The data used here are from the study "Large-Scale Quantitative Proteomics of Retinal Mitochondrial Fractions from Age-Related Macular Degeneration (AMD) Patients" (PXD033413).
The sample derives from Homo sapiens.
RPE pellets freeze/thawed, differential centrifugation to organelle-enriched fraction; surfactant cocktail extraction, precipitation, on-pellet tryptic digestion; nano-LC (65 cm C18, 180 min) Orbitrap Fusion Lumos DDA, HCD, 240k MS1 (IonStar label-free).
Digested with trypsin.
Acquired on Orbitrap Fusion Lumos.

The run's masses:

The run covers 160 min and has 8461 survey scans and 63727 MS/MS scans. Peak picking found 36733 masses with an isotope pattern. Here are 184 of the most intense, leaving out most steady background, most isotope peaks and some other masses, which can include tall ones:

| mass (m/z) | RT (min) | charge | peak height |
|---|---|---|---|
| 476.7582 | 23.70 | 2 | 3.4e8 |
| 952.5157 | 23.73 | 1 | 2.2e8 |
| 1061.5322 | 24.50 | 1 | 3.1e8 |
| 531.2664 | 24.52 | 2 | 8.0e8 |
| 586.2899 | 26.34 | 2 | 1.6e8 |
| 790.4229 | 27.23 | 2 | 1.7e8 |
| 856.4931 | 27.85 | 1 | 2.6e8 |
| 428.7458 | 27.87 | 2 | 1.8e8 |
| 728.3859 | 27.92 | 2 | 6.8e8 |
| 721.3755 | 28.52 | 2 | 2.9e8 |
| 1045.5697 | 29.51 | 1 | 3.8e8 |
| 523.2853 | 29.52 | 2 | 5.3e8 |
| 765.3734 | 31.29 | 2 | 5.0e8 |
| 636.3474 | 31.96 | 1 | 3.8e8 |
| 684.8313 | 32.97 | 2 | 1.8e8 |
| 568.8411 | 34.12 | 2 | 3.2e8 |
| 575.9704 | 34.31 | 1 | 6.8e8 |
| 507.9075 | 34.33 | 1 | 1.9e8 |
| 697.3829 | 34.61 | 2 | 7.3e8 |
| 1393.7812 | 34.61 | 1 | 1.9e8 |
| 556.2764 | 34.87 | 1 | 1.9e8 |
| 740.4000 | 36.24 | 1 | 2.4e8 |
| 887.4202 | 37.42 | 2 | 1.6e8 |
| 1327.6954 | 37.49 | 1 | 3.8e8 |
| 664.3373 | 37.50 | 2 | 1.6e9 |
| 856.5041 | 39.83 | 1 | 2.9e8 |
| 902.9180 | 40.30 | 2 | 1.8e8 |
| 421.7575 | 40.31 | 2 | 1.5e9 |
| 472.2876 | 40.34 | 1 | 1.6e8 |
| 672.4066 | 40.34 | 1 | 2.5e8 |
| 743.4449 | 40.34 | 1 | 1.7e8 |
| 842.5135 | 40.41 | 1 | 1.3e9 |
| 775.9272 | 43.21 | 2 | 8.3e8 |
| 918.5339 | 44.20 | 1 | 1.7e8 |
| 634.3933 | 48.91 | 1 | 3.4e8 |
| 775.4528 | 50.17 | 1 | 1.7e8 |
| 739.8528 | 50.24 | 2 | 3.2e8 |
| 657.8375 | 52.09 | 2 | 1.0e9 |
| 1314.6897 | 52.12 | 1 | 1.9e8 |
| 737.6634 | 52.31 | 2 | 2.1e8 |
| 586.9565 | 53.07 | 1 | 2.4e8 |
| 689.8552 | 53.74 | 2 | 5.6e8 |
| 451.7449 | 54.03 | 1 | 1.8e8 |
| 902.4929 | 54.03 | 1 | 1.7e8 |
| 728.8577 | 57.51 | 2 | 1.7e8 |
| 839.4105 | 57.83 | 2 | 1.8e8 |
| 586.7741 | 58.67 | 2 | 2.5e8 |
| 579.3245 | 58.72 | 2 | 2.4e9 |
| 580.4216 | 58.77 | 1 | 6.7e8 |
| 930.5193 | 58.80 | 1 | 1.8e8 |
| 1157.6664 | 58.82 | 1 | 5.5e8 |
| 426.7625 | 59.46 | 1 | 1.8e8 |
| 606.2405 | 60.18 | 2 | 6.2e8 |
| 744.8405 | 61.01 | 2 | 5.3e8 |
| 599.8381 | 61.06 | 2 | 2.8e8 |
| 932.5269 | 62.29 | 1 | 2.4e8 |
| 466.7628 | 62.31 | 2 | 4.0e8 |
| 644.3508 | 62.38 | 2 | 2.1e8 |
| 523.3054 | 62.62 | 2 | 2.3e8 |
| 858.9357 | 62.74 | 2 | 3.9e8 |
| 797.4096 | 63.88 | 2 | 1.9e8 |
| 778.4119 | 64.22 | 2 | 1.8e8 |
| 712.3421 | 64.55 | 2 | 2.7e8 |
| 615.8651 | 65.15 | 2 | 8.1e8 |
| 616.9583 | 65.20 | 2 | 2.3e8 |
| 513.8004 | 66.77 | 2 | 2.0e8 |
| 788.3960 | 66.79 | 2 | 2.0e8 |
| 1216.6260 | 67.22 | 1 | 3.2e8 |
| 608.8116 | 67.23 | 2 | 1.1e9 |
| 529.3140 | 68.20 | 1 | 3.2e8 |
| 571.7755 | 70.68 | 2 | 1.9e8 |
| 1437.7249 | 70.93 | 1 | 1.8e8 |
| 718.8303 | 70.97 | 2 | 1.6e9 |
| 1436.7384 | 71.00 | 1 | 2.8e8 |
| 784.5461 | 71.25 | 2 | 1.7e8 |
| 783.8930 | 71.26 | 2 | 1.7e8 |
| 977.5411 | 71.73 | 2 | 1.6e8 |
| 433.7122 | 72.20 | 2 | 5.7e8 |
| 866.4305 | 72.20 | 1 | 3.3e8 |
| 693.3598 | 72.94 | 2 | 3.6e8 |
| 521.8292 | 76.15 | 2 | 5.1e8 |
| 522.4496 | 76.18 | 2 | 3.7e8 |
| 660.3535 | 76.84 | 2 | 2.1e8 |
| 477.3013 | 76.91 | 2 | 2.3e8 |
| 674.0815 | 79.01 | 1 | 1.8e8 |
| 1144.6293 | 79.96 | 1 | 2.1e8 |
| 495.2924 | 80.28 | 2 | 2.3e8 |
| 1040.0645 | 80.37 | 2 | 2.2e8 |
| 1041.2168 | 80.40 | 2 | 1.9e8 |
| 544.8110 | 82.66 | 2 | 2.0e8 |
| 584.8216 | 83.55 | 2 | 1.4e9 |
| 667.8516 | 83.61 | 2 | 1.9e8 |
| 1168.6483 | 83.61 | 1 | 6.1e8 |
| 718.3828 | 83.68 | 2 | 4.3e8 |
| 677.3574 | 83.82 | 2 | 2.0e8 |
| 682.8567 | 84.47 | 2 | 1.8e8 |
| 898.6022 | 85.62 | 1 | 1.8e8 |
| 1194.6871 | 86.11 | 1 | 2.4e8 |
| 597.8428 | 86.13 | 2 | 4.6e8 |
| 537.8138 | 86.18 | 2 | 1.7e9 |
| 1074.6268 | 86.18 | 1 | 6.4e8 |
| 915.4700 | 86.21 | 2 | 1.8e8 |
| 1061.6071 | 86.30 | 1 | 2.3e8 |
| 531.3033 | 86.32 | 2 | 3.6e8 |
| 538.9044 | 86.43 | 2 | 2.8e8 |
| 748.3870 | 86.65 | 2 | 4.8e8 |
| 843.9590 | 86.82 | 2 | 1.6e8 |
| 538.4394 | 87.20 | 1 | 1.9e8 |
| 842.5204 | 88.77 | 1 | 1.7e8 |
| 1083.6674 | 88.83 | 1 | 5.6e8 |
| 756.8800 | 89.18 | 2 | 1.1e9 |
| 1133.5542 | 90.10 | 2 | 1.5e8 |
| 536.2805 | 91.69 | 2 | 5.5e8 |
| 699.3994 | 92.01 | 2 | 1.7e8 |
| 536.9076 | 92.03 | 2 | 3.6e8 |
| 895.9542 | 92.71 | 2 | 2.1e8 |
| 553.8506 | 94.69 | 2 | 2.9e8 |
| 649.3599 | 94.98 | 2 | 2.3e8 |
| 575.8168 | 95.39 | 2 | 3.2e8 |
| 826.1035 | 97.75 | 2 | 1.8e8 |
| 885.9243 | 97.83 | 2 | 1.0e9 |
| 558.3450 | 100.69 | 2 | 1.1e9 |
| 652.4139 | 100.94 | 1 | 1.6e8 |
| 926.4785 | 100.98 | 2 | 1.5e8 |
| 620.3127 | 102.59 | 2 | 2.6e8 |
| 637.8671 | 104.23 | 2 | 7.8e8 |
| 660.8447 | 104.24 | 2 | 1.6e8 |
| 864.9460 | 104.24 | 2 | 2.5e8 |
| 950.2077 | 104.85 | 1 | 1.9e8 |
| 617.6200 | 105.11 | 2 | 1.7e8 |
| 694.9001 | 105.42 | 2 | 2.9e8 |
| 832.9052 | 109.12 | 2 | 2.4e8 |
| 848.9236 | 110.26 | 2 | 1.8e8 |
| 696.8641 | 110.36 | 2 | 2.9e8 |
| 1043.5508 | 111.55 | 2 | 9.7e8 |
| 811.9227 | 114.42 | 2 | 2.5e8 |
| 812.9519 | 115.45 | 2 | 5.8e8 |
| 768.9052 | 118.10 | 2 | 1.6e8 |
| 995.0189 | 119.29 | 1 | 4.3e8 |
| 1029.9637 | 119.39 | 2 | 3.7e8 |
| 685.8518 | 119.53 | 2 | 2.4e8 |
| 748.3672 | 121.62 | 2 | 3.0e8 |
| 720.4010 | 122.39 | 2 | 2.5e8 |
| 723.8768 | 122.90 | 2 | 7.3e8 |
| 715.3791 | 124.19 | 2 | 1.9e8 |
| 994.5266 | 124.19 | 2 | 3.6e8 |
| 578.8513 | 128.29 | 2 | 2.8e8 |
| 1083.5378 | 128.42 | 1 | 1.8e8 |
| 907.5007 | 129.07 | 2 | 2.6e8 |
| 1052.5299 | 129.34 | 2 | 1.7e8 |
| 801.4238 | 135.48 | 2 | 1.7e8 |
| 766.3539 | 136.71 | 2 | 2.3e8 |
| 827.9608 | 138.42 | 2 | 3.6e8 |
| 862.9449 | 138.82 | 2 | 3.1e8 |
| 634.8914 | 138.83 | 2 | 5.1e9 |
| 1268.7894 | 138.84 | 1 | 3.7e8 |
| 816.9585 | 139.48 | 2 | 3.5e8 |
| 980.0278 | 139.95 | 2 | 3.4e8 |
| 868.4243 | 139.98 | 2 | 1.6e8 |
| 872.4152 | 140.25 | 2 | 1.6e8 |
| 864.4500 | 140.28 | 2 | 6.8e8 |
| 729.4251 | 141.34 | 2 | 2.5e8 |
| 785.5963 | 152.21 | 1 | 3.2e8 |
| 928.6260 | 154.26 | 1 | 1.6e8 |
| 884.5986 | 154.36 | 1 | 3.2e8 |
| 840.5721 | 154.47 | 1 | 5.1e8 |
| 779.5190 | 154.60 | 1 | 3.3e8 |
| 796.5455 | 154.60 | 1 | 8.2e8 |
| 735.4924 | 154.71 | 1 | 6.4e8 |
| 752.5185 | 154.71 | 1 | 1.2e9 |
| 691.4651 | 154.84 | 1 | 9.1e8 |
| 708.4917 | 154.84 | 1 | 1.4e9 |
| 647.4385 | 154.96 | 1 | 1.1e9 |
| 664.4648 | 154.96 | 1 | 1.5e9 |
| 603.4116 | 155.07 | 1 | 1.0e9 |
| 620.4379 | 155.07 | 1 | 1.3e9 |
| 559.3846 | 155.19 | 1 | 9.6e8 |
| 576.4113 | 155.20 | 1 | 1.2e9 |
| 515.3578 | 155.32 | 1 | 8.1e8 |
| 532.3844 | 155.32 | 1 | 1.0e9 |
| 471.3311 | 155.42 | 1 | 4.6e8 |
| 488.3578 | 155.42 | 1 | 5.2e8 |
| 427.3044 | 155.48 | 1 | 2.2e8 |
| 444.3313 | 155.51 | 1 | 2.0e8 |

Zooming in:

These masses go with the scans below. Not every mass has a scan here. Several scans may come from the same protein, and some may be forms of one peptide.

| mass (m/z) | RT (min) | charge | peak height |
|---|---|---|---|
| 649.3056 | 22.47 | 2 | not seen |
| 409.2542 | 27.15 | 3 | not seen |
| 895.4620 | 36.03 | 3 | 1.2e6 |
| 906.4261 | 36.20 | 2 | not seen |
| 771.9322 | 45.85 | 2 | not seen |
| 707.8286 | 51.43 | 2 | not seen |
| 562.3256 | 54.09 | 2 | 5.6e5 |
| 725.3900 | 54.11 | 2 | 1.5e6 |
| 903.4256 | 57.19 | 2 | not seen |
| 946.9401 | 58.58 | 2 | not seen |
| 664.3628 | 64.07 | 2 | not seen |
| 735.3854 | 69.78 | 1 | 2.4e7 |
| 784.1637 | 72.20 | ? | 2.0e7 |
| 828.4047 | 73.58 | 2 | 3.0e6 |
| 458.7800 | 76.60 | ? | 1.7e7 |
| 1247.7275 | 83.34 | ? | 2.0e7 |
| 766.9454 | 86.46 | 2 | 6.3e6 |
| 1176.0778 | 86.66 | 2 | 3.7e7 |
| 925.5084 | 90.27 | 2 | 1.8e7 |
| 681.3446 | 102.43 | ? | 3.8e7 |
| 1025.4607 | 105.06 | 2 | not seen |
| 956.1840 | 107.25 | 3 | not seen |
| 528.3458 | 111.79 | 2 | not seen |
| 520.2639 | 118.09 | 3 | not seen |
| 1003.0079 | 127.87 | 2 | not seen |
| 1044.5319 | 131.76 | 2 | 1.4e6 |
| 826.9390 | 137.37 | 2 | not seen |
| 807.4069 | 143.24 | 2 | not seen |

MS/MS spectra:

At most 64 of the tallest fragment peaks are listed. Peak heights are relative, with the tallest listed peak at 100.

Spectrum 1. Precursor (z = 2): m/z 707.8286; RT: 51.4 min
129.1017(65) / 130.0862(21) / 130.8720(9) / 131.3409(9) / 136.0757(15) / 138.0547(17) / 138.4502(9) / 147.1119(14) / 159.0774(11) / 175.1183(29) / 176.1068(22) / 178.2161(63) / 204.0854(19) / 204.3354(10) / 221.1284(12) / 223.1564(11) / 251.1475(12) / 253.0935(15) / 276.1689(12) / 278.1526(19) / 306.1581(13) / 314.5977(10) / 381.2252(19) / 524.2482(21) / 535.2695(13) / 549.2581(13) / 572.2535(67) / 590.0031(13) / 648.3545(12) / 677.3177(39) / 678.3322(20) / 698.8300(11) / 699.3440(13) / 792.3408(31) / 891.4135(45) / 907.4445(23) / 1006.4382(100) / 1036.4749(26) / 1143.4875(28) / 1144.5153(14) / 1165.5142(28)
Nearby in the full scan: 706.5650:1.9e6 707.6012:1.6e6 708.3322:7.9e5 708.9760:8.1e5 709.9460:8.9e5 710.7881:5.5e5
Proposed sequence: TGLHDVDQGWMR
ID confidence: near certain
Peak labels: y1 at 175.1183, y2 at 306.1581, y4 at 549.2581, y5 at 677.3177, y6 at 792.3408, y7 at 891.4135, y8 at 1006.4382, y9 at 1143.4875, y9 2+ at 572.2535, b2 at 159.0774, b5 at 524.2482, prec-H2O 2+ at 698.8300, internal-LH-CO at 223.1564, internal-LH at 251.1475, internal-HD at 253.0935

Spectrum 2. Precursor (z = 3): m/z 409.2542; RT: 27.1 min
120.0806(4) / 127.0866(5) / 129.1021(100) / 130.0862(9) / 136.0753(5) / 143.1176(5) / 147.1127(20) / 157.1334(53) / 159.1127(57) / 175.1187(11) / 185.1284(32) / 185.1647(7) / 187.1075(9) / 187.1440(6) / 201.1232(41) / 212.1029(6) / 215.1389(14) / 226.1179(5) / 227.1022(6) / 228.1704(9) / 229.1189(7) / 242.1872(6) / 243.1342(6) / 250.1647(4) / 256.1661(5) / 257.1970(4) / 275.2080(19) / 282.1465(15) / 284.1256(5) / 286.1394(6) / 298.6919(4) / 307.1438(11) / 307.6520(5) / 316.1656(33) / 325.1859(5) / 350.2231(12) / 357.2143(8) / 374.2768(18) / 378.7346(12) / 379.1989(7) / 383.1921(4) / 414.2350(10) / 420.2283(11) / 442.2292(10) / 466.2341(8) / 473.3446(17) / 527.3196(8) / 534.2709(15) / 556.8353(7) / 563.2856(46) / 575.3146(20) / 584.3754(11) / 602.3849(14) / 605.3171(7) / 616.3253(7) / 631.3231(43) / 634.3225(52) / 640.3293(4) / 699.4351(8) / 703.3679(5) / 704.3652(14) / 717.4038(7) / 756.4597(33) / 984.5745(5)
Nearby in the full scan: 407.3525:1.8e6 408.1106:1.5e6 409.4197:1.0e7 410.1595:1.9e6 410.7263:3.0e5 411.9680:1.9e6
Proposed sequence: LKDIGPEVVKK
ID confidence: near certain
Peak labels: y1 at 147.1127, y2 at 275.2080, y3 at 374.2768, y4 at 473.3446, y5 at 602.3849, y6 at 699.4351, y6 2+ at 350.2231, y7 at 756.4597, y7 2+ at 378.7346, y9 at 984.5745, y10 2+ at 556.8353, b2 at 242.1872, b3 at 357.2143, b5 at 527.3196, y1-H2O at 129.1021, y1-NH3 at 130.0862, y2-H2O at 257.1970, y5-H2O at 584.3754, internal-GPE at 284.1256, internal-DIG at 286.1394, internal-DIGP at 383.1921, internal-KDIG at 414.2350

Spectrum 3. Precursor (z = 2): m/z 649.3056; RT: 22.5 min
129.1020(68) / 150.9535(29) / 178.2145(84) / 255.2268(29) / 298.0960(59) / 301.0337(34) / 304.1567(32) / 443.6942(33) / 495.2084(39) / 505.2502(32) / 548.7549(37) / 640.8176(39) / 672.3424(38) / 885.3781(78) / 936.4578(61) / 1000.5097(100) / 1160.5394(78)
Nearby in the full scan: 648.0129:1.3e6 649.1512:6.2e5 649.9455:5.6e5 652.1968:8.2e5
Proposed sequence: HC(cam)NTIAPNAGSR
ID confidence: very likely
Peak labels: y7 at 672.3424, y10 at 1000.5097, y11 at 1160.5394, b2 at 298.0960

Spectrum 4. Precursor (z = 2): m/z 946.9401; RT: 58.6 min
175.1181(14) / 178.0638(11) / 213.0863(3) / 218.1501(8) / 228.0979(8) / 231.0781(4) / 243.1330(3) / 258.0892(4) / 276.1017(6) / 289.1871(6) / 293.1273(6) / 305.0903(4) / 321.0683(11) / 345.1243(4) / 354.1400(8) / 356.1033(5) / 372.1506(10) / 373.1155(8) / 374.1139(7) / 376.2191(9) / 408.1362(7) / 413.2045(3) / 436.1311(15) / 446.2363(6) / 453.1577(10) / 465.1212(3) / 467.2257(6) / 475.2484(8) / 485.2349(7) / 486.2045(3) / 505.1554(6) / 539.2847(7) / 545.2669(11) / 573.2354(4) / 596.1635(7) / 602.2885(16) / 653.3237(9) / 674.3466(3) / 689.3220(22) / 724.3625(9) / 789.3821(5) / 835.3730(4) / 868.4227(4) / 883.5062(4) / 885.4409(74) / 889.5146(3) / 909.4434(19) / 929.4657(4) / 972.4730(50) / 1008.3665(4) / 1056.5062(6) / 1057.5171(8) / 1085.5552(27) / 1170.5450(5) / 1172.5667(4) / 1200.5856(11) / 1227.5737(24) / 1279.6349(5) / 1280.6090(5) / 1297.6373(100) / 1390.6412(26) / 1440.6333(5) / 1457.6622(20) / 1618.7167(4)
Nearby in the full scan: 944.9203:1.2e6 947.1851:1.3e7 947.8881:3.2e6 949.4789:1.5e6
Proposed sequence: SSASGIYGNFGQANYSAAK
ID confidence: near certain
Peak labels: y2 at 218.1501, y3 at 289.1871, y4 at 376.2191, y5 at 539.2847, y6 at 653.3237, y7 at 724.3625, y9 at 909.4434, y10 at 1056.5062, y11 at 1170.5450, y12 at 1227.5737, y13 at 1390.6412, b3-H2O at 228.0979, b5-H2O at 372.1506, b6-H2O at 485.2349

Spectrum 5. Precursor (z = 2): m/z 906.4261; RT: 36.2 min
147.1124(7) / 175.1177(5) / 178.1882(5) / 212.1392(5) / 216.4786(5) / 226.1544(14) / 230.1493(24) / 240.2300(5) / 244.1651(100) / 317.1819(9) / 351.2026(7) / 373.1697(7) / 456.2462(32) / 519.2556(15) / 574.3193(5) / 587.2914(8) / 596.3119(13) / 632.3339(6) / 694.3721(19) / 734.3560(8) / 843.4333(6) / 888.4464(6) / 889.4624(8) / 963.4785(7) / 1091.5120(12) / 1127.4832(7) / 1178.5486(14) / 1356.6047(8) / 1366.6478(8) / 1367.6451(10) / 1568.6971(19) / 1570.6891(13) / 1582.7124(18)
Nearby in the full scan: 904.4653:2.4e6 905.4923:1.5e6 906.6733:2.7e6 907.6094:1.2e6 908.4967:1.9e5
Proposed sequence: TKSESTSGATQFMPDPK
ID confidence: near certain
Peak labels: y1 at 147.1124, y2 at 244.1651, y4 at 456.2462, y5 at 587.2914, y6 at 734.3560, y8 at 963.4785, y10 at 1091.5120, y11 at 1178.5486, y13 at 1366.6478, y15 at 1582.7124, b2 at 230.1493, b3 at 317.1819, b13 at 1356.6047, b15 at 1568.6971, y2-H2O at 226.1544, b2-H2O at 212.1392, y13 iso1 at 1367.6451

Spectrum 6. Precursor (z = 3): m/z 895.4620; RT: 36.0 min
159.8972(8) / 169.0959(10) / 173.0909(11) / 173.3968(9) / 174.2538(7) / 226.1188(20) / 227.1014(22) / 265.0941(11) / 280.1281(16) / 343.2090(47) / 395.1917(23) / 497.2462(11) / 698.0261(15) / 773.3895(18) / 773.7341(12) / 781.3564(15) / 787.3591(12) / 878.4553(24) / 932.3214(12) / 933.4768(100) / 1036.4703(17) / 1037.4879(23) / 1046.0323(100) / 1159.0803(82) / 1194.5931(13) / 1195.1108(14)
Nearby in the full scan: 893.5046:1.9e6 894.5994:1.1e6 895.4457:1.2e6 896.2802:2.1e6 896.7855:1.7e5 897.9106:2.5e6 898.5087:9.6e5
Proposed sequence: no confident match

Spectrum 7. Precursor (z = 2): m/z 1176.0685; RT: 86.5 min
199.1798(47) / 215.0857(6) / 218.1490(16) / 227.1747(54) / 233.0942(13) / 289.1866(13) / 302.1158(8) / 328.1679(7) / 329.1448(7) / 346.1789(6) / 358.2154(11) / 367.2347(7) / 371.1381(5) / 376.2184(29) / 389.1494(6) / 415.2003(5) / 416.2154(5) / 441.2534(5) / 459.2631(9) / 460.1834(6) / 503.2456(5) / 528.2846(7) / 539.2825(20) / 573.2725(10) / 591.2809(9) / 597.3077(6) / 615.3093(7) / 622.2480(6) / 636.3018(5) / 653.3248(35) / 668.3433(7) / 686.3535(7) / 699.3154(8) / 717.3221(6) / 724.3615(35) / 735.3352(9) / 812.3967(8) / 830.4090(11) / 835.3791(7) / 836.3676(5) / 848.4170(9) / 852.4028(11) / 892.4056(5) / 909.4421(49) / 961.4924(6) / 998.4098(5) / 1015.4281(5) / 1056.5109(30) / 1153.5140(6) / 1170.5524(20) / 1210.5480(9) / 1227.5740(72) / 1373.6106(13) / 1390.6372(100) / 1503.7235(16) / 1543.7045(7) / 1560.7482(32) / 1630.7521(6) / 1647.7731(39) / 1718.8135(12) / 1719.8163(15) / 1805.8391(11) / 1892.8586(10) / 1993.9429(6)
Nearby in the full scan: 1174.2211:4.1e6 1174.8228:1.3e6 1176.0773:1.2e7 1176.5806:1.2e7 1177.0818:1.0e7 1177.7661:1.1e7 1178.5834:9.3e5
Relative to scan 4, the neutral mass is about 458.26 Da heavier. The peaks in common include scan 4's y5, y6, y7, y9, y10, y11, y12 and y13.
Proposed sequence: IIMTSSASGIYGNFGQANYSAAK
ID confidence: near certain
Peak labels: y2 at 218.1490, y3 at 289.1866, y4 at 376.2184, y5 at 539.2825, y6 at 653.3248, y7 at 724.3615, y9 at 909.4421, y10 at 1056.5109, y11 at 1170.5524, y12 at 1227.5740, y13 at 1390.6372, y14 at 1503.7235, y15 at 1560.7482, y16 at 1647.7731, y17 at 1718.8135, y18 at 1805.8391, y19 at 1892.8586, b2 at 227.1747, b3 at 358.2154, b4 at 459.2631, b9 at 848.4170, b10 at 961.4924, y6-NH3 at 636.3018, y12-NH3 at 1210.5480, y13-NH3 at 1373.6106, y15-NH3 at 1543.7045, y16-NH3 at 1630.7521, b4-H2O at 441.2534, b5-H2O at 528.2846, b7-H2O at 686.3535, b9-H2O at 830.4090, a2 at 199.1798, internal-MT-H2O at 215.0857, internal-MT at 233.0942, internal-IMT-H2O at 328.1679, internal-IMT at 346.1789, y17 iso1 at 1719.8163

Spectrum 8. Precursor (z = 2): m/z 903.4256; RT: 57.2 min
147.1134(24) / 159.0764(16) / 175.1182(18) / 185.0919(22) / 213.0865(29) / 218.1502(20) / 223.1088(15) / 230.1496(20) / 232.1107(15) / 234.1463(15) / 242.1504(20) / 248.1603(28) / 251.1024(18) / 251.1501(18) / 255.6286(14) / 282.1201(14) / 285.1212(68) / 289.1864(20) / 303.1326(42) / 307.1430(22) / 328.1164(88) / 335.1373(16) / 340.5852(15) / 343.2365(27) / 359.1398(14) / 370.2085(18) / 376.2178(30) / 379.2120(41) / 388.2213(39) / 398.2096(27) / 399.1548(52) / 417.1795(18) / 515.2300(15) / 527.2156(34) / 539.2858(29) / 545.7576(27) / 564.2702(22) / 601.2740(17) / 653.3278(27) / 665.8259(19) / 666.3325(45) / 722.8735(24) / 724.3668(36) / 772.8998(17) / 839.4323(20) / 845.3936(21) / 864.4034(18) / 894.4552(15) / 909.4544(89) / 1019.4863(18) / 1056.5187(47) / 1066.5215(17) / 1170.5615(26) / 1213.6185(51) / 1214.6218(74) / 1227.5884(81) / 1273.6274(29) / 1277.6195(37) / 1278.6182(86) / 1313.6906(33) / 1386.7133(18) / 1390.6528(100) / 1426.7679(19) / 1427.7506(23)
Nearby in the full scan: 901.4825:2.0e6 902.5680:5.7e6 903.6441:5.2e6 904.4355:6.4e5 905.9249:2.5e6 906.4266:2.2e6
Compared with scan 4, the neutral mass is about 87.03 Da lighter. Recurring here: scan 4's y5, y6, y7, y9, y10, y11, y12 and y13.
Proposed sequence: SASGIYGNFGQANYSAAK
ID confidence: near certain
Peak labels: y1 at 147.1134, y2 at 218.1502, y3 at 289.1864, y4 at 376.2178, y5 at 539.2858, y6 at 653.3278, y7 at 724.3668, y9 at 909.4544, y10 at 1056.5187, y11 at 1170.5615, y12 at 1227.5884, y13 at 1390.6528, b2 at 159.0764, b4 at 303.1326, b4-H2O at 285.1212, b5-H2O at 398.2096, internal-YGN at 335.1373

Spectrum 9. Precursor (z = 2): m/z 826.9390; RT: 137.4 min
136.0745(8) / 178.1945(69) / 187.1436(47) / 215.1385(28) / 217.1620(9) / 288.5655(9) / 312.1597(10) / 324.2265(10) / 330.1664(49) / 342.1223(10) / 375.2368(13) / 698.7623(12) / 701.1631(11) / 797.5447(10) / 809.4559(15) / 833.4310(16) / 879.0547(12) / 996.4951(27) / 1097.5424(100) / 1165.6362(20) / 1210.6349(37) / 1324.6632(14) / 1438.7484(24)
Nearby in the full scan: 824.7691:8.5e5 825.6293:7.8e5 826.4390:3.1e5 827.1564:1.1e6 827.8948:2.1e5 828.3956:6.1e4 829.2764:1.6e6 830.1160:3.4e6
Proposed sequence: TLDLLTYTDLESLR
ID confidence: near certain
Peak labels: y3 at 375.2368, y7 at 833.4310, y8 at 996.4951, y9 at 1097.5424, y10 at 1210.6349, y12 at 1438.7484, b2 at 215.1385, b3 at 330.1664, b3-H2O at 312.1597, a2 at 187.1436, Imm-Y at 136.0745

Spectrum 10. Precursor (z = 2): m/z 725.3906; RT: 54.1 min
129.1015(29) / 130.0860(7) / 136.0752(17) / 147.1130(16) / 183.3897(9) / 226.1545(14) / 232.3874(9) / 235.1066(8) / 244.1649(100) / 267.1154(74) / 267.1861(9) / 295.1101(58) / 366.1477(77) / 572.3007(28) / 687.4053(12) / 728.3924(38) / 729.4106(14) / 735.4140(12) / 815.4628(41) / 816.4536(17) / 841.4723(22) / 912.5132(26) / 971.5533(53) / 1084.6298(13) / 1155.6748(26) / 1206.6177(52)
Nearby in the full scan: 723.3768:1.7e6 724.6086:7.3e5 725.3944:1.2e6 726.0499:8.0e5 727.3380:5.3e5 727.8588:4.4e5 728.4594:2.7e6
Proposed sequence: MYALGVGASIKDPK
ID confidence: near certain
Peak labels: y1 at 147.1130, y2 at 244.1649, y6 at 687.4053, y8 at 815.4628, y10 at 971.5533, y11 at 1084.6298, y12 at 1155.6748, b2 at 295.1101, b3 at 366.1477, b12 at 1206.6177, y1-H2O at 129.1015, y1-NH3 at 130.0860, y2-H2O at 226.1545, a2 at 267.1154, internal-YA at 235.1066, Imm-Y at 136.0752

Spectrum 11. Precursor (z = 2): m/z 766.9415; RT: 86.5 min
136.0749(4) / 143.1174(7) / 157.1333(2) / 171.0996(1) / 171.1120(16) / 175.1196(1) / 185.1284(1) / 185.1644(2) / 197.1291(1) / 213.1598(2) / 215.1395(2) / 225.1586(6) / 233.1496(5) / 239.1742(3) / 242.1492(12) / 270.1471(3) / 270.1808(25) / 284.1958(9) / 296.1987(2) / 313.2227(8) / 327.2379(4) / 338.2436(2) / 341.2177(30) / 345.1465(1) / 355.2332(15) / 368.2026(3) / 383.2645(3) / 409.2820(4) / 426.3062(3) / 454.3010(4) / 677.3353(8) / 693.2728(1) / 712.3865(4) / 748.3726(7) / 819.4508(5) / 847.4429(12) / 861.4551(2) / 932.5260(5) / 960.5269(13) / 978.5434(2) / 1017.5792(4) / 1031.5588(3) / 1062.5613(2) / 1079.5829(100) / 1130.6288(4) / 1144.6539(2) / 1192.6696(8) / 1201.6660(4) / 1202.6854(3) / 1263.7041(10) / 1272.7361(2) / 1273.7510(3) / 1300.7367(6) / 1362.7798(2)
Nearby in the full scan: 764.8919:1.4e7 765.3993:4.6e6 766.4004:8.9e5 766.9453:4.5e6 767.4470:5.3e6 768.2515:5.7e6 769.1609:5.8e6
Proposed sequence: VAVAIPNRPPDAVLT
ID confidence: near certain
Peak labels: y2 at 233.1496, y7 at 712.3865, y10 at 1079.5829, y11 at 1192.6696, y12 at 1263.7041, y13 at 1362.7798, b2 at 171.1120, b3 at 270.1808, b4 at 341.2177, b5 at 454.3010, b11 at 1130.6288, b12 at 1201.6660, b13 at 1300.7367, y2-H2O at 215.1395, y10-NH3 at 1062.5613, a2 at 143.1174, a4 at 313.2227, a5 at 426.3062, a13 at 1272.7361, internal-AI-CO at 157.1333, internal-AI at 185.1284, internal-VL-CO at 185.1644, internal-VL at 213.1598, internal-AVA at 242.1492, internal-VAI at 284.1958, internal-AVAI at 355.2332, internal-PNR at 368.2026, internal-PNRPPD at 677.3353

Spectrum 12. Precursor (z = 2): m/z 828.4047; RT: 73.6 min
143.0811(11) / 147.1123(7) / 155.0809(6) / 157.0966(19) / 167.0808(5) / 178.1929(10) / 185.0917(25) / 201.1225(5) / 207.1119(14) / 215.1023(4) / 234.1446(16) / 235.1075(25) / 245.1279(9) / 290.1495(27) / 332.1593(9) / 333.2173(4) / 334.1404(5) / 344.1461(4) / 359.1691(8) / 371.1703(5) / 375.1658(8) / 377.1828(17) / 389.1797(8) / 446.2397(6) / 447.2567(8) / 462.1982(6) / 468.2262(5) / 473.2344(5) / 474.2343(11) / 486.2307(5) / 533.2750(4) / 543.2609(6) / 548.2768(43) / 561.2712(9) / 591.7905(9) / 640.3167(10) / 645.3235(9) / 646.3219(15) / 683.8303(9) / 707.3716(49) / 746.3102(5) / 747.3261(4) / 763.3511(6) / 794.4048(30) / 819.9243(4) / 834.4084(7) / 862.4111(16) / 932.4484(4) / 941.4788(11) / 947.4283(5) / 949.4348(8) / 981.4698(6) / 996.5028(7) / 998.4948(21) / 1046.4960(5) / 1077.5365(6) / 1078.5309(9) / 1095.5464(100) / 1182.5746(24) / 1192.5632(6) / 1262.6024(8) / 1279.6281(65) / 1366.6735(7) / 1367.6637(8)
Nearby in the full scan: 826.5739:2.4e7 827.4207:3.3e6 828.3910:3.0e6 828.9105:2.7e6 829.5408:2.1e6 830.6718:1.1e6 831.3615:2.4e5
Proposed sequence: AAFSPSPGFSPYNVSK
ID confidence: near certain
Peak labels: y1 at 147.1123, y2 at 234.1446, y3 at 333.2173, y4 at 447.2567, y6 at 707.3716, y7 at 794.4048, y8 at 941.4788, y9 at 998.4948, y10 at 1095.5464, y10 2+ at 548.2768, y11 at 1182.5746, y11 2+ at 591.7905, y12 at 1279.6281, y12 2+ at 640.3167, y13 at 1366.6735, y13 2+ at 683.8303, b2 at 143.0811, b3 at 290.1495, b4 at 377.1828, b5 at 474.2343, b6 at 561.2712, b9 at 862.4111, b10 at 949.4348, b11 at 1046.4960, y9-NH3 at 981.4698, y10-H2O at 1077.5365, y10-NH3 at 1078.5309, y12-NH3 at 1262.6024, b4-H2O at 359.1691, b6-H2O at 543.2609, a5 at 446.2397, a6 at 533.2750, a9 at 834.4084, internal-PG at 155.0809, internal-SP-CO at 157.0966, internal-SP-H2O at 167.0808, internal-SP at 185.0917, internal-FS-CO at 207.1119, internal-FS at 235.1075, internal-FSP at 332.1593, internal-PYN at 375.1658, internal-SPGF at 389.1797, internal-SPYN at 462.1982, internal-PSPGF at 486.2307

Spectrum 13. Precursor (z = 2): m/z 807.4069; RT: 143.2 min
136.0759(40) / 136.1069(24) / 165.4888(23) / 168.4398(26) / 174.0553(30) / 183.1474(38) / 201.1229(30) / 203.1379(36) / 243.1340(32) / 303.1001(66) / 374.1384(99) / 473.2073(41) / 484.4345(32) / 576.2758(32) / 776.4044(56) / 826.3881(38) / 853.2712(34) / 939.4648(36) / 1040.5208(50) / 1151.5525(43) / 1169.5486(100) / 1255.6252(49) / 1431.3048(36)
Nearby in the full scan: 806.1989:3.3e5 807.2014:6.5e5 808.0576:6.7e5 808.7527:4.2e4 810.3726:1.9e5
Proposed sequence: LPPFSYAYTELEAI
ID confidence: very likely
Peak labels: y2 at 203.1379, b7 at 776.4044, b8 at 939.4648, b9 at 1040.5208, b10 at 1169.5486, b10-H2O at 1151.5525, a2 at 183.1474, internal-EL at 243.1340, Imm-Y at 136.0759

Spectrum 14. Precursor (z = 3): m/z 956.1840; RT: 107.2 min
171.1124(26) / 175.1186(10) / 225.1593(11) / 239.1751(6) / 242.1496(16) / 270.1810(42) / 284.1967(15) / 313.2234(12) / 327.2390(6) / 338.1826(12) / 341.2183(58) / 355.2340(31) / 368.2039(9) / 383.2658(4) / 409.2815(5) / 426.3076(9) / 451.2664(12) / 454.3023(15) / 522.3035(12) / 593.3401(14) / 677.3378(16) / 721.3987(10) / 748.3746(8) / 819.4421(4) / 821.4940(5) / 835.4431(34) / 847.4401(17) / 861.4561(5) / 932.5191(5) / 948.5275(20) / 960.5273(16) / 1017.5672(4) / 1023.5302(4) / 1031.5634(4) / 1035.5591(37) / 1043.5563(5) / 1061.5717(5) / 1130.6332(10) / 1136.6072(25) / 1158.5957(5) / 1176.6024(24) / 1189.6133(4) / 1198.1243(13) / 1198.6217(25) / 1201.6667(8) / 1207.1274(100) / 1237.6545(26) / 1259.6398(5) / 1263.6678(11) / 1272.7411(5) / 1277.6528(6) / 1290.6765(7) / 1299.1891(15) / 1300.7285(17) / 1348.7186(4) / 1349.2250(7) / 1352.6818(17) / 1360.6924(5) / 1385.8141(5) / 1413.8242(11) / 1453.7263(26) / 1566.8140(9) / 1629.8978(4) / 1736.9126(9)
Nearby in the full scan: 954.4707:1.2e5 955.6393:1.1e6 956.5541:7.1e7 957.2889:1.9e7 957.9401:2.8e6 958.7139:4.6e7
Compared with scan 11, the neutral mass is about 1333.66 Da heavier. The peaks in common include that scan's b2, b3, b4, b5, b11, b12 and b13. Moved by the same mass: scan 11's y2 to 1566.8140 (y14 here).
Proposed sequence: VAVAIPNRPPDAVLTDTTSLNQAALYR
ID confidence: near certain
Peak labels: y1 at 175.1186, y2 at 338.1826, y3 at 451.2664, y4 at 522.3035, y5 at 593.3401, y6 at 721.3987, y7 at 835.4431, y8 at 948.5275, y9 at 1035.5591, y10 at 1136.6072, y11 at 1237.6545, y12 at 1352.6818, y13 at 1453.7263, y14 at 1566.8140, y16 at 1736.9126, y19 2+ at 1023.5302, y21 2+ at 1158.5957, y22 2+ at 1207.1274, y23 2+ at 1263.6678, y24 2+ at 1299.1891, y25 2+ at 1348.7186, b2 at 171.1124, b3 at 270.1810, b4 at 341.2183, b5 at 454.3023, b8 at 821.4940, b11 at 1130.6332, b12 at 1201.6667, b13 at 1300.7285, b14 at 1413.8242, b16 at 1629.8978, y22-H2O 2+ at 1198.1243, y22-NH3 2+ at 1198.6217, y24-NH3 2+ at 1290.6765, a4 at 313.2234, a5 at 426.3076, a13 at 1272.7411, internal-AVA at 242.1496, internal-VAI at 284.1967, internal-AVAI at 355.2340, internal-PNR at 368.2039, internal-PNRPPD at 677.3378, y25 2+ iso1 at 1349.2250

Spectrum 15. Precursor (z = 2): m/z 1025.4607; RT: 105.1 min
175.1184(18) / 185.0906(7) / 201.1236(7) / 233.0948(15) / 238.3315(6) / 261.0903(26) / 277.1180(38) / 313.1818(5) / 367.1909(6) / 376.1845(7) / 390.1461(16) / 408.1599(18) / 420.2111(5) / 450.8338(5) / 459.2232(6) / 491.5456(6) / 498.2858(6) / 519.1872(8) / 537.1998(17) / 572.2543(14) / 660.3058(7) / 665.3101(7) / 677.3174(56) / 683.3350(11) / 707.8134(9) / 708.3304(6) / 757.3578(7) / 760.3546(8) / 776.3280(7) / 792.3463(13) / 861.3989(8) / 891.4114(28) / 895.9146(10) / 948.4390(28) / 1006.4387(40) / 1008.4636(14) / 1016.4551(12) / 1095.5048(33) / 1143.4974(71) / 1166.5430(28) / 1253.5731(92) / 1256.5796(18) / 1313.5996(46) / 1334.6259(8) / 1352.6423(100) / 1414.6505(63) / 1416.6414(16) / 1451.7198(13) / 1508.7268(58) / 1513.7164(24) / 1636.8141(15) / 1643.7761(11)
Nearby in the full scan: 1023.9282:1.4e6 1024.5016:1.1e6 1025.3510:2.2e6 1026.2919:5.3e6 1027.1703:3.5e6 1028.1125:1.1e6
Relative to scan 1, the neutral mass is about 635.26 Da heavier. Shared peaks include scan 1's y1, y5, y6, y7, y8, y9 and y9 2+.
Proposed sequence: EMFEVTGLHDVDQGWMR
ID confidence: near certain
Peak labels: y1 at 175.1184, y5 at 677.3174, y6 at 792.3463, y7 at 891.4114, y8 at 1006.4387, y9 at 1143.4974, y9 2+ at 572.2543, y10 at 1256.5796, y11 at 1313.5996, y12 at 1414.6505, y13 at 1513.7164, y13 2+ at 757.3578, b2 at 261.0903, b3 at 408.1599, b4 at 537.1998, b3-H2O at 390.1461, b4-H2O at 519.1872, b7-H2O at 776.3280, a2 at 233.0948, prec-H2O 2+ at 1016.4551, internal-VT at 201.1236, internal-FE at 277.1180, internal-FEV at 376.1845

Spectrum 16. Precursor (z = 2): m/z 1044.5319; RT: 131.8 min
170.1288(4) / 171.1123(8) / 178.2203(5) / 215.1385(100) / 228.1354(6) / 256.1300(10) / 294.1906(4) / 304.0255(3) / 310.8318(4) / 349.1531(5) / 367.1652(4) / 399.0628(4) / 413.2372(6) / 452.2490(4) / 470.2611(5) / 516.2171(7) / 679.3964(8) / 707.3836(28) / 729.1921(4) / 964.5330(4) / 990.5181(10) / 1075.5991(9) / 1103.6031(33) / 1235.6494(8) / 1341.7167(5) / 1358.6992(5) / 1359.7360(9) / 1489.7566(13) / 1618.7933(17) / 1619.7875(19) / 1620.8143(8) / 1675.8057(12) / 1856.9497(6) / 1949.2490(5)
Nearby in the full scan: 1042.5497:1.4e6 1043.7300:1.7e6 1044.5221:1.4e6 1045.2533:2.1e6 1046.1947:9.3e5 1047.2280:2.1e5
Proposed sequence: SAQLGLHPWLPSAMEGPTPV
ID confidence: very likely
Peak labels: y2 at 215.1385, y4 at 413.2372, y5 at 470.2611, b7 at 707.3836, b9 at 990.5181, b10 at 1103.6031, b13 at 1358.6992, b14 at 1489.7566, b15 at 1618.7933, b16 at 1675.8057, y5-H2O at 452.2490, b13-NH3 at 1341.7167, a10 at 1075.5991, internal-LG at 171.1123, internal-PSA at 256.1300, b15 iso1 at 1619.7875

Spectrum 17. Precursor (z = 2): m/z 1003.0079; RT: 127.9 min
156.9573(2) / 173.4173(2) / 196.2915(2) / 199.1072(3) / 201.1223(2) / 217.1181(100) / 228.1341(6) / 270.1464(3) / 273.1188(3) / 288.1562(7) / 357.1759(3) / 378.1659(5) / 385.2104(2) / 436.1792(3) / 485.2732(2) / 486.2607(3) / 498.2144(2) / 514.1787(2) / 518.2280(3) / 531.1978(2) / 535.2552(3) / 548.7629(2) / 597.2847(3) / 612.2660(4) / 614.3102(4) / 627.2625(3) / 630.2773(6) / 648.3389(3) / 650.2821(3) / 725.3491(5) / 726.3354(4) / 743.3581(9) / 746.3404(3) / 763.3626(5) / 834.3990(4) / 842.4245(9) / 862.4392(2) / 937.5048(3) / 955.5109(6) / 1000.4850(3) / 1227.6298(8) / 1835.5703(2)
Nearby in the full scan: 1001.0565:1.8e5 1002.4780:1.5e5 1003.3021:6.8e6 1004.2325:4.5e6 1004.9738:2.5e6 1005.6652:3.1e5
Proposed sequence: VQETGDIVISNAYVDLAPT
ID confidence: near certain
Peak labels: y2 at 217.1181, y3 at 288.1562, b2 at 228.1341, b3 at 357.1759, b6 at 630.2773, b7 at 743.3581, b8 at 842.4245, b9 at 955.5109, b12 at 1227.6298, y2-H2O at 199.1072, y3-H2O at 270.1464, b5-NH3 at 498.2144, b6-H2O at 612.2660, b7-H2O at 725.3491, b7-NH3 at 726.3354, b9-H2O at 937.5048, internal-IS at 201.1223, internal-SNA at 273.1188, internal-YVD at 378.1659, internal-GDIV at 385.2104

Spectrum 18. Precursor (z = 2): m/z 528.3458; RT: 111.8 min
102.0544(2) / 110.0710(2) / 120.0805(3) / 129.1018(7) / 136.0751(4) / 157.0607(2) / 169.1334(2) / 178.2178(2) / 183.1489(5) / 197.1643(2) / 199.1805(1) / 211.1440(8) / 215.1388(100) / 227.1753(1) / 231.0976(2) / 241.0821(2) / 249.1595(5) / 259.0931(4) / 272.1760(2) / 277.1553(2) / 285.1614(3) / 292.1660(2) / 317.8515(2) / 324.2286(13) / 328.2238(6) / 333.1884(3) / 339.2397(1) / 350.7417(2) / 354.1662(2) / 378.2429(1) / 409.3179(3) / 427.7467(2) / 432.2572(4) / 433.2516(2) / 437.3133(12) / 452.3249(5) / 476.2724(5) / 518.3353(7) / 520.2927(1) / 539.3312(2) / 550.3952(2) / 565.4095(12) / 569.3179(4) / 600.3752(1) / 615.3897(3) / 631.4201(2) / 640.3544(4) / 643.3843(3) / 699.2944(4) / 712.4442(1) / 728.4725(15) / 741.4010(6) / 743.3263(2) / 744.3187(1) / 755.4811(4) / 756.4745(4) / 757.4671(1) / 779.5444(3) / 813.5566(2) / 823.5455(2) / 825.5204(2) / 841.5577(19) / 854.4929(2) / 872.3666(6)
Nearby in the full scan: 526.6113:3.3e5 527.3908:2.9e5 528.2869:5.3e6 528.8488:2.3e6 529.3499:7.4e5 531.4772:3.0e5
Proposed sequence: LYKPLILPV
ID confidence: very likely
Peak labels: y2 at 215.1388, y3 at 328.2238, y7 at 779.5444, b2 at 277.1553, b5 at 615.3897, b6 at 728.4725, b7 at 841.5577, b7-H2O at 823.5455, a2 at 249.1595, a7 at 813.5566, internal-PL-CO at 183.1489, internal-LI-CO at 199.1805, internal-PL at 211.1440, internal-LI at 227.1753, internal-YK at 292.1660, internal-PLI at 324.2286, internal-KPL at 339.2397, internal-PLIL at 437.3133, internal-KPLI at 452.3249, Imm-Y at 136.0751

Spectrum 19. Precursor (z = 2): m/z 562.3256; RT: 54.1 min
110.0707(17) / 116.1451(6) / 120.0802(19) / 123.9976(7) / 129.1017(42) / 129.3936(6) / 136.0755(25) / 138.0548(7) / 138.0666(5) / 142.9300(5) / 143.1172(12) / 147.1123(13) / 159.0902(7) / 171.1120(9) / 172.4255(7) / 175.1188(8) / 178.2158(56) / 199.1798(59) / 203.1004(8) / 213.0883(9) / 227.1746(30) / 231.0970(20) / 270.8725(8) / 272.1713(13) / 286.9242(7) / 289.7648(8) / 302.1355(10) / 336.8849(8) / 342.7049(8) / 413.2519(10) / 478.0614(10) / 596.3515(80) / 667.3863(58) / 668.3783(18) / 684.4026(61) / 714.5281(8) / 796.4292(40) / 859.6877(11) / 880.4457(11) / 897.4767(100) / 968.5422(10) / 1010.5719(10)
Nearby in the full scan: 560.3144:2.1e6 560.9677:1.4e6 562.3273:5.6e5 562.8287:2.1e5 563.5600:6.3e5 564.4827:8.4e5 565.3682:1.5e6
Proposed sequence: LLTEAPLNPR
ID confidence: near certain
Peak labels: y1 at 175.1188, y2 at 272.1713, y5 at 596.3515, y6 at 667.3863, y7 at 796.4292, y8 at 897.4767, b2 at 227.1746, y8-NH3 at 880.4457, a2 at 199.1798, internal-TE-CO at 203.1004, internal-TE-H2O at 213.0883, internal-TE at 231.0970, internal-TEA at 302.1355

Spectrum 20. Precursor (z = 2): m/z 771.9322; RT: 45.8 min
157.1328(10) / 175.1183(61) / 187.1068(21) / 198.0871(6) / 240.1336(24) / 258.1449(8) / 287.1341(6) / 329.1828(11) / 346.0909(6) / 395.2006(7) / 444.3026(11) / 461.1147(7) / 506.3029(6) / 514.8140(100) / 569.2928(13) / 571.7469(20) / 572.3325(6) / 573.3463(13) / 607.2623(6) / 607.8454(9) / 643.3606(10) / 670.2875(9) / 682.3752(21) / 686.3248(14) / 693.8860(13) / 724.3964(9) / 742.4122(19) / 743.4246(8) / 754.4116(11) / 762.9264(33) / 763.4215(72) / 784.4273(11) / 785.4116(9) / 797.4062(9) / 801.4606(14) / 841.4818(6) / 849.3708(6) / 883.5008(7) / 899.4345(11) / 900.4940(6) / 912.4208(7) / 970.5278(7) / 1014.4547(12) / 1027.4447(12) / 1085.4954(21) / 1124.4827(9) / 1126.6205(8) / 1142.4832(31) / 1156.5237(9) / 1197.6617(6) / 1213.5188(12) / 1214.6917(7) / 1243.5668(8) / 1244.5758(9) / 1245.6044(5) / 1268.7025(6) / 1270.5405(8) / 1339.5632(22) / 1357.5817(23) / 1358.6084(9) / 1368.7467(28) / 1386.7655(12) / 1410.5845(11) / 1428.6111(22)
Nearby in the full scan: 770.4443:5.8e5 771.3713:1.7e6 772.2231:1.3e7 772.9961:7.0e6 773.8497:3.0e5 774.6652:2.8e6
Proposed sequence: GSLAADKVVEEIRR
ID confidence: near certain
Peak labels: y1 at 175.1183, y3 at 444.3026, y4 at 573.3463, y6 at 801.4606, y8 2+ at 514.8140, y9 2+ at 572.3325, y10 at 1214.6917, y10 2+ at 607.8454, y11 2+ at 643.3606, y13 2+ at 743.4246, b3 at 258.1449, b4 at 329.1828, b8 at 742.4122, b9 at 841.4818, b10 at 970.5278, b13 at 1368.7467, y6-NH3 at 784.4273, y7-NH3 at 883.5008, y8-NH3 2+ at 506.3029, y9-NH3 at 1126.6205, y10-NH3 at 1197.6617, y11-NH3 at 1268.7025, b3-H2O at 240.1336, b8-H2O at 724.3964, prec-H2O 2+ at 762.9264, prec-NH3 2+ at 763.4215

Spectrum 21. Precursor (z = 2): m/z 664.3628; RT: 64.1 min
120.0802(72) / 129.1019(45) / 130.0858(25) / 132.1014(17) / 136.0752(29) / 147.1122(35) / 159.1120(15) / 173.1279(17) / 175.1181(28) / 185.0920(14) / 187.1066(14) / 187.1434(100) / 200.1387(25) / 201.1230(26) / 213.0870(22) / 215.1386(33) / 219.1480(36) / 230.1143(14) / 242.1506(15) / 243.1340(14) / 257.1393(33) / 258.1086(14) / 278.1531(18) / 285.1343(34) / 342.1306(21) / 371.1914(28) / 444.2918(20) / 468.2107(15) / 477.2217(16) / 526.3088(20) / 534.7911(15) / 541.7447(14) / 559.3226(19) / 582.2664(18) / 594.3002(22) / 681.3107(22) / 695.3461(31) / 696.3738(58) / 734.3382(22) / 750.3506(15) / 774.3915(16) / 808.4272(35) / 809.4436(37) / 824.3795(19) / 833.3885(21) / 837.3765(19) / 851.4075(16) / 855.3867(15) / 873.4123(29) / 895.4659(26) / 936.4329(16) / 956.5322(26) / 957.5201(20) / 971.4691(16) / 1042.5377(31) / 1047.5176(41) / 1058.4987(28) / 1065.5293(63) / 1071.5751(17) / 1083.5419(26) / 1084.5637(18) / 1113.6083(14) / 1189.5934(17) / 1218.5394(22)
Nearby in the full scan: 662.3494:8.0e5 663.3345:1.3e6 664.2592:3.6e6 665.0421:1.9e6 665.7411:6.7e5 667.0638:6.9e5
Proposed sequence: TISQHQISTSII
ID confidence: very likely
Peak labels: y1 at 132.1014, b2 at 215.1386, b6 at 695.3461, b7 at 808.4272, b8 at 895.4659, b10 at 1083.5419, b10-H2O at 1065.5293, a2 at 187.1434

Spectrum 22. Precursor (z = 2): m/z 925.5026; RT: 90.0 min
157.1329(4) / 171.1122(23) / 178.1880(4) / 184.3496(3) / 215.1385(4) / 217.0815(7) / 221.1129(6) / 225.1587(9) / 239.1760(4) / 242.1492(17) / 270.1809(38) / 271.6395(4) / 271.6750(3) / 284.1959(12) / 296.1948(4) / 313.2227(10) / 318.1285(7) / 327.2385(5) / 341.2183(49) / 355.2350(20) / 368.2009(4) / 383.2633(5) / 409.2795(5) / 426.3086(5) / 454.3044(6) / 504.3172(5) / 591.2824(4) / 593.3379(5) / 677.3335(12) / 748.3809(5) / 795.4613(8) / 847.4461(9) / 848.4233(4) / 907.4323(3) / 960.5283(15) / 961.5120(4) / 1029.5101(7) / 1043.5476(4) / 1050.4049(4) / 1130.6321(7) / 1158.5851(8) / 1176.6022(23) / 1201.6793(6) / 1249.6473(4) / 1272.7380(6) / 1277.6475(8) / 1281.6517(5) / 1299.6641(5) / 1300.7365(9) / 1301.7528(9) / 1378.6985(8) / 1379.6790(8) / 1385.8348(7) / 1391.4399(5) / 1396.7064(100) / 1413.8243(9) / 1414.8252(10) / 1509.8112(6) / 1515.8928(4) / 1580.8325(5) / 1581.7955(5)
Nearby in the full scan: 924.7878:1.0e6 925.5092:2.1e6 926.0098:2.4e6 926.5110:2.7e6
Compared with scan 11, this peptide measures about 317.12 Da heavier. The peaks in common include that scan's b2, b3, b4, b5, b11, b12 and b13. Shifted by that mass: scan 11's y7 to 1029.5101 (y10 here), y10 to 1396.7064 (y13 here), y12 to 1580.8325 (y15 here).
Proposed sequence: VAVAIPNRPPDAVLTDTT
ID confidence: near certain
Peak labels: y2 at 221.1129, y10 at 1029.5101, y12 at 1299.6641, y13 at 1396.7064, y15 at 1580.8325, b2 at 171.1122, b3 at 270.1809, b4 at 341.2183, b5 at 454.3044, b11 at 1130.6321, b12 at 1201.6793, b13 at 1300.7365, b14 at 1413.8243, y3-H2O at 318.1285, y12-H2O at 1281.6517, y13-H2O at 1378.6985, y13-NH3 at 1379.6790, a4 at 313.2227, a5 at 426.3086, a13 at 1272.7380, a14 at 1385.8348, internal-LT at 215.1385, internal-TD at 217.0815, internal-AVA at 242.1492, internal-VAI at 284.1959, internal-AVAI at 355.2350, internal-PNRPPD at 677.3335, b14 iso1 at 1414.8252

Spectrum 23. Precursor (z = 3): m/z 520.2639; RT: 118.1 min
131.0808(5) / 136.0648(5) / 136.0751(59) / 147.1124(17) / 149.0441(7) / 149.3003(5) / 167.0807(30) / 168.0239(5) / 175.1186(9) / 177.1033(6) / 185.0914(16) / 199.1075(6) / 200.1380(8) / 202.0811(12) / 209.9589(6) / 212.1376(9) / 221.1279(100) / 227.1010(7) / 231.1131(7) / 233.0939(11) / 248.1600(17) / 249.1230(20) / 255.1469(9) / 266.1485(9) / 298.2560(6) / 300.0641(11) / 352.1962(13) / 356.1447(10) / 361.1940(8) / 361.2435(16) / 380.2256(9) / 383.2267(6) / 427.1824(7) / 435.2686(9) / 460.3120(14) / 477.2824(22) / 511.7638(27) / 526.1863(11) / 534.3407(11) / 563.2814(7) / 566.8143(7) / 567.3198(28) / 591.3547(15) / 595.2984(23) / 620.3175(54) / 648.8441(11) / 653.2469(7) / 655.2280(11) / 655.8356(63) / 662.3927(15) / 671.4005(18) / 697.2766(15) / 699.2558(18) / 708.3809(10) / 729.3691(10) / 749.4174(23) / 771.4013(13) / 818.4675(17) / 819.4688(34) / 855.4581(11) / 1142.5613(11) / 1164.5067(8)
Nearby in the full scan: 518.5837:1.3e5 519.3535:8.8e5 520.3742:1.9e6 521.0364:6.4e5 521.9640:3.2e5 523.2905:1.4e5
Proposed sequence: TFAPEEISAMVLTK + a sodium ion in place of a proton (+21.982 Da) (site open)
ID confidence: very likely
Peak labels: y1 at 147.1124, y2 at 248.1600, y3 at 361.2435, y4 at 460.3120, y5 at 591.3547, y6 at 662.3927, y7 at 749.4174, y10 at 1142.5613, y11 2+ at 620.3175, y12 2+ at 655.8356, y13 2+ at 729.3691, b2 at 249.1230, b6 at 697.2766, y10-NH3 2+ at 563.2814, b2-H2O at 231.1131, a2 at 221.1279

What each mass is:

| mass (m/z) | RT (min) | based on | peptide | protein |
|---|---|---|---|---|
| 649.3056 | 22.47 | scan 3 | HC(cam)NTIAPNAGSR | HSD17B4 |
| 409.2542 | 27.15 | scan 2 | LKDIGPEVVKK | HSD17B4 |
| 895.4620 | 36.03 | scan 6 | no label | - |
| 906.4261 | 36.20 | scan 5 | TKSESTSGATQFMPDPK | APOOL |
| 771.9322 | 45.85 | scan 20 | GSLAADKVVEEIRR | HSD17B4 |
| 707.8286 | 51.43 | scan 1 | TGLHDVDQGWMR | CHID1 |
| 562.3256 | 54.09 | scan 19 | LLTEAPLNPR | ACTR1A |
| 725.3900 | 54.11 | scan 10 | MYALGVGASIKDPK | HSD17B4 |
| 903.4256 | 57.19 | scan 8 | SASGIYGNFGQANYSAAK | HSD17B4 |
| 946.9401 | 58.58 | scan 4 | SSASGIYGNFGQANYSAAK | HSD17B4 |
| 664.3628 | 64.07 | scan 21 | TISQHQISTSII | MT-ND5 |
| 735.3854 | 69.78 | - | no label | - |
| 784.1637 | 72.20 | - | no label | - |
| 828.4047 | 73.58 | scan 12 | AAFSPSPGFSPYNVSK | DHRS4 (or a close relative) |
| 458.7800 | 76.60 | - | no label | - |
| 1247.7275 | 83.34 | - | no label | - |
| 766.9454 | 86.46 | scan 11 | VAVAIPNRPPDAVLT | HSD17B4 |
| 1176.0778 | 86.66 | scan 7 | IIMTSSASGIYGNFGQANYSAAK | HSD17B4 |
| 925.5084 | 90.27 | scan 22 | VAVAIPNRPPDAVLTDTT | HSD17B4 |
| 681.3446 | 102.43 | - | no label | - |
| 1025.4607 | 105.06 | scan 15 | EMFEVTGLHDVDQGWMR | CHID1 |
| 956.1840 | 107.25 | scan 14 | VAVAIPNRPPDAVLTDTTSLNQAALYR | HSD17B4 |
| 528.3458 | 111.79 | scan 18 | LYKPLILPV | OXA1L |
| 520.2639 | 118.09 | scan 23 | TFAPEEISAMVLTK + a sodium ion in place of a proton (+21.982 Da) (site open) | HSPA5 |
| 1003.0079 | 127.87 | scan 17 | VQETGDIVISNAYVDLAPT | HSD17B4 |
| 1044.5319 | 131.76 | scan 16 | SAQLGLHPWLPSAMEGPTPV | MT-ND5 |
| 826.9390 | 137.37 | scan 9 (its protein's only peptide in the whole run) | TLDLLTYTDLESLR | CCDC61 (rests on one peptide) |
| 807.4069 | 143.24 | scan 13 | LPPFSYAYTELEAI | HSD17B4 |

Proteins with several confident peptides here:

- Scans 1 and 15: 2 peptides of Chitinase domain-containing protein 1 (CHID1, Q9BWS9). These scans cover residues 119-135 of its 393 residues.
- Scans 2, 3, 4, 7, 8, 10, 11, 13, 14, 17, 20 and 22: 12 peptides of Peroxisomal multifunctional enzyme type 2 (HSD17B4, P51659). These scans cover residues 51-64, 146-168, 188-199, 332-359, 480-506, 590-608 and 635-645 of its 736 residues.
- Scans 16 and 21: 2 peptides of NADH-ubiquinone oxidoreductase chain 5 (MT-ND5, P03915). These scans cover residues 224-243 and 565-576 of its 603 residues.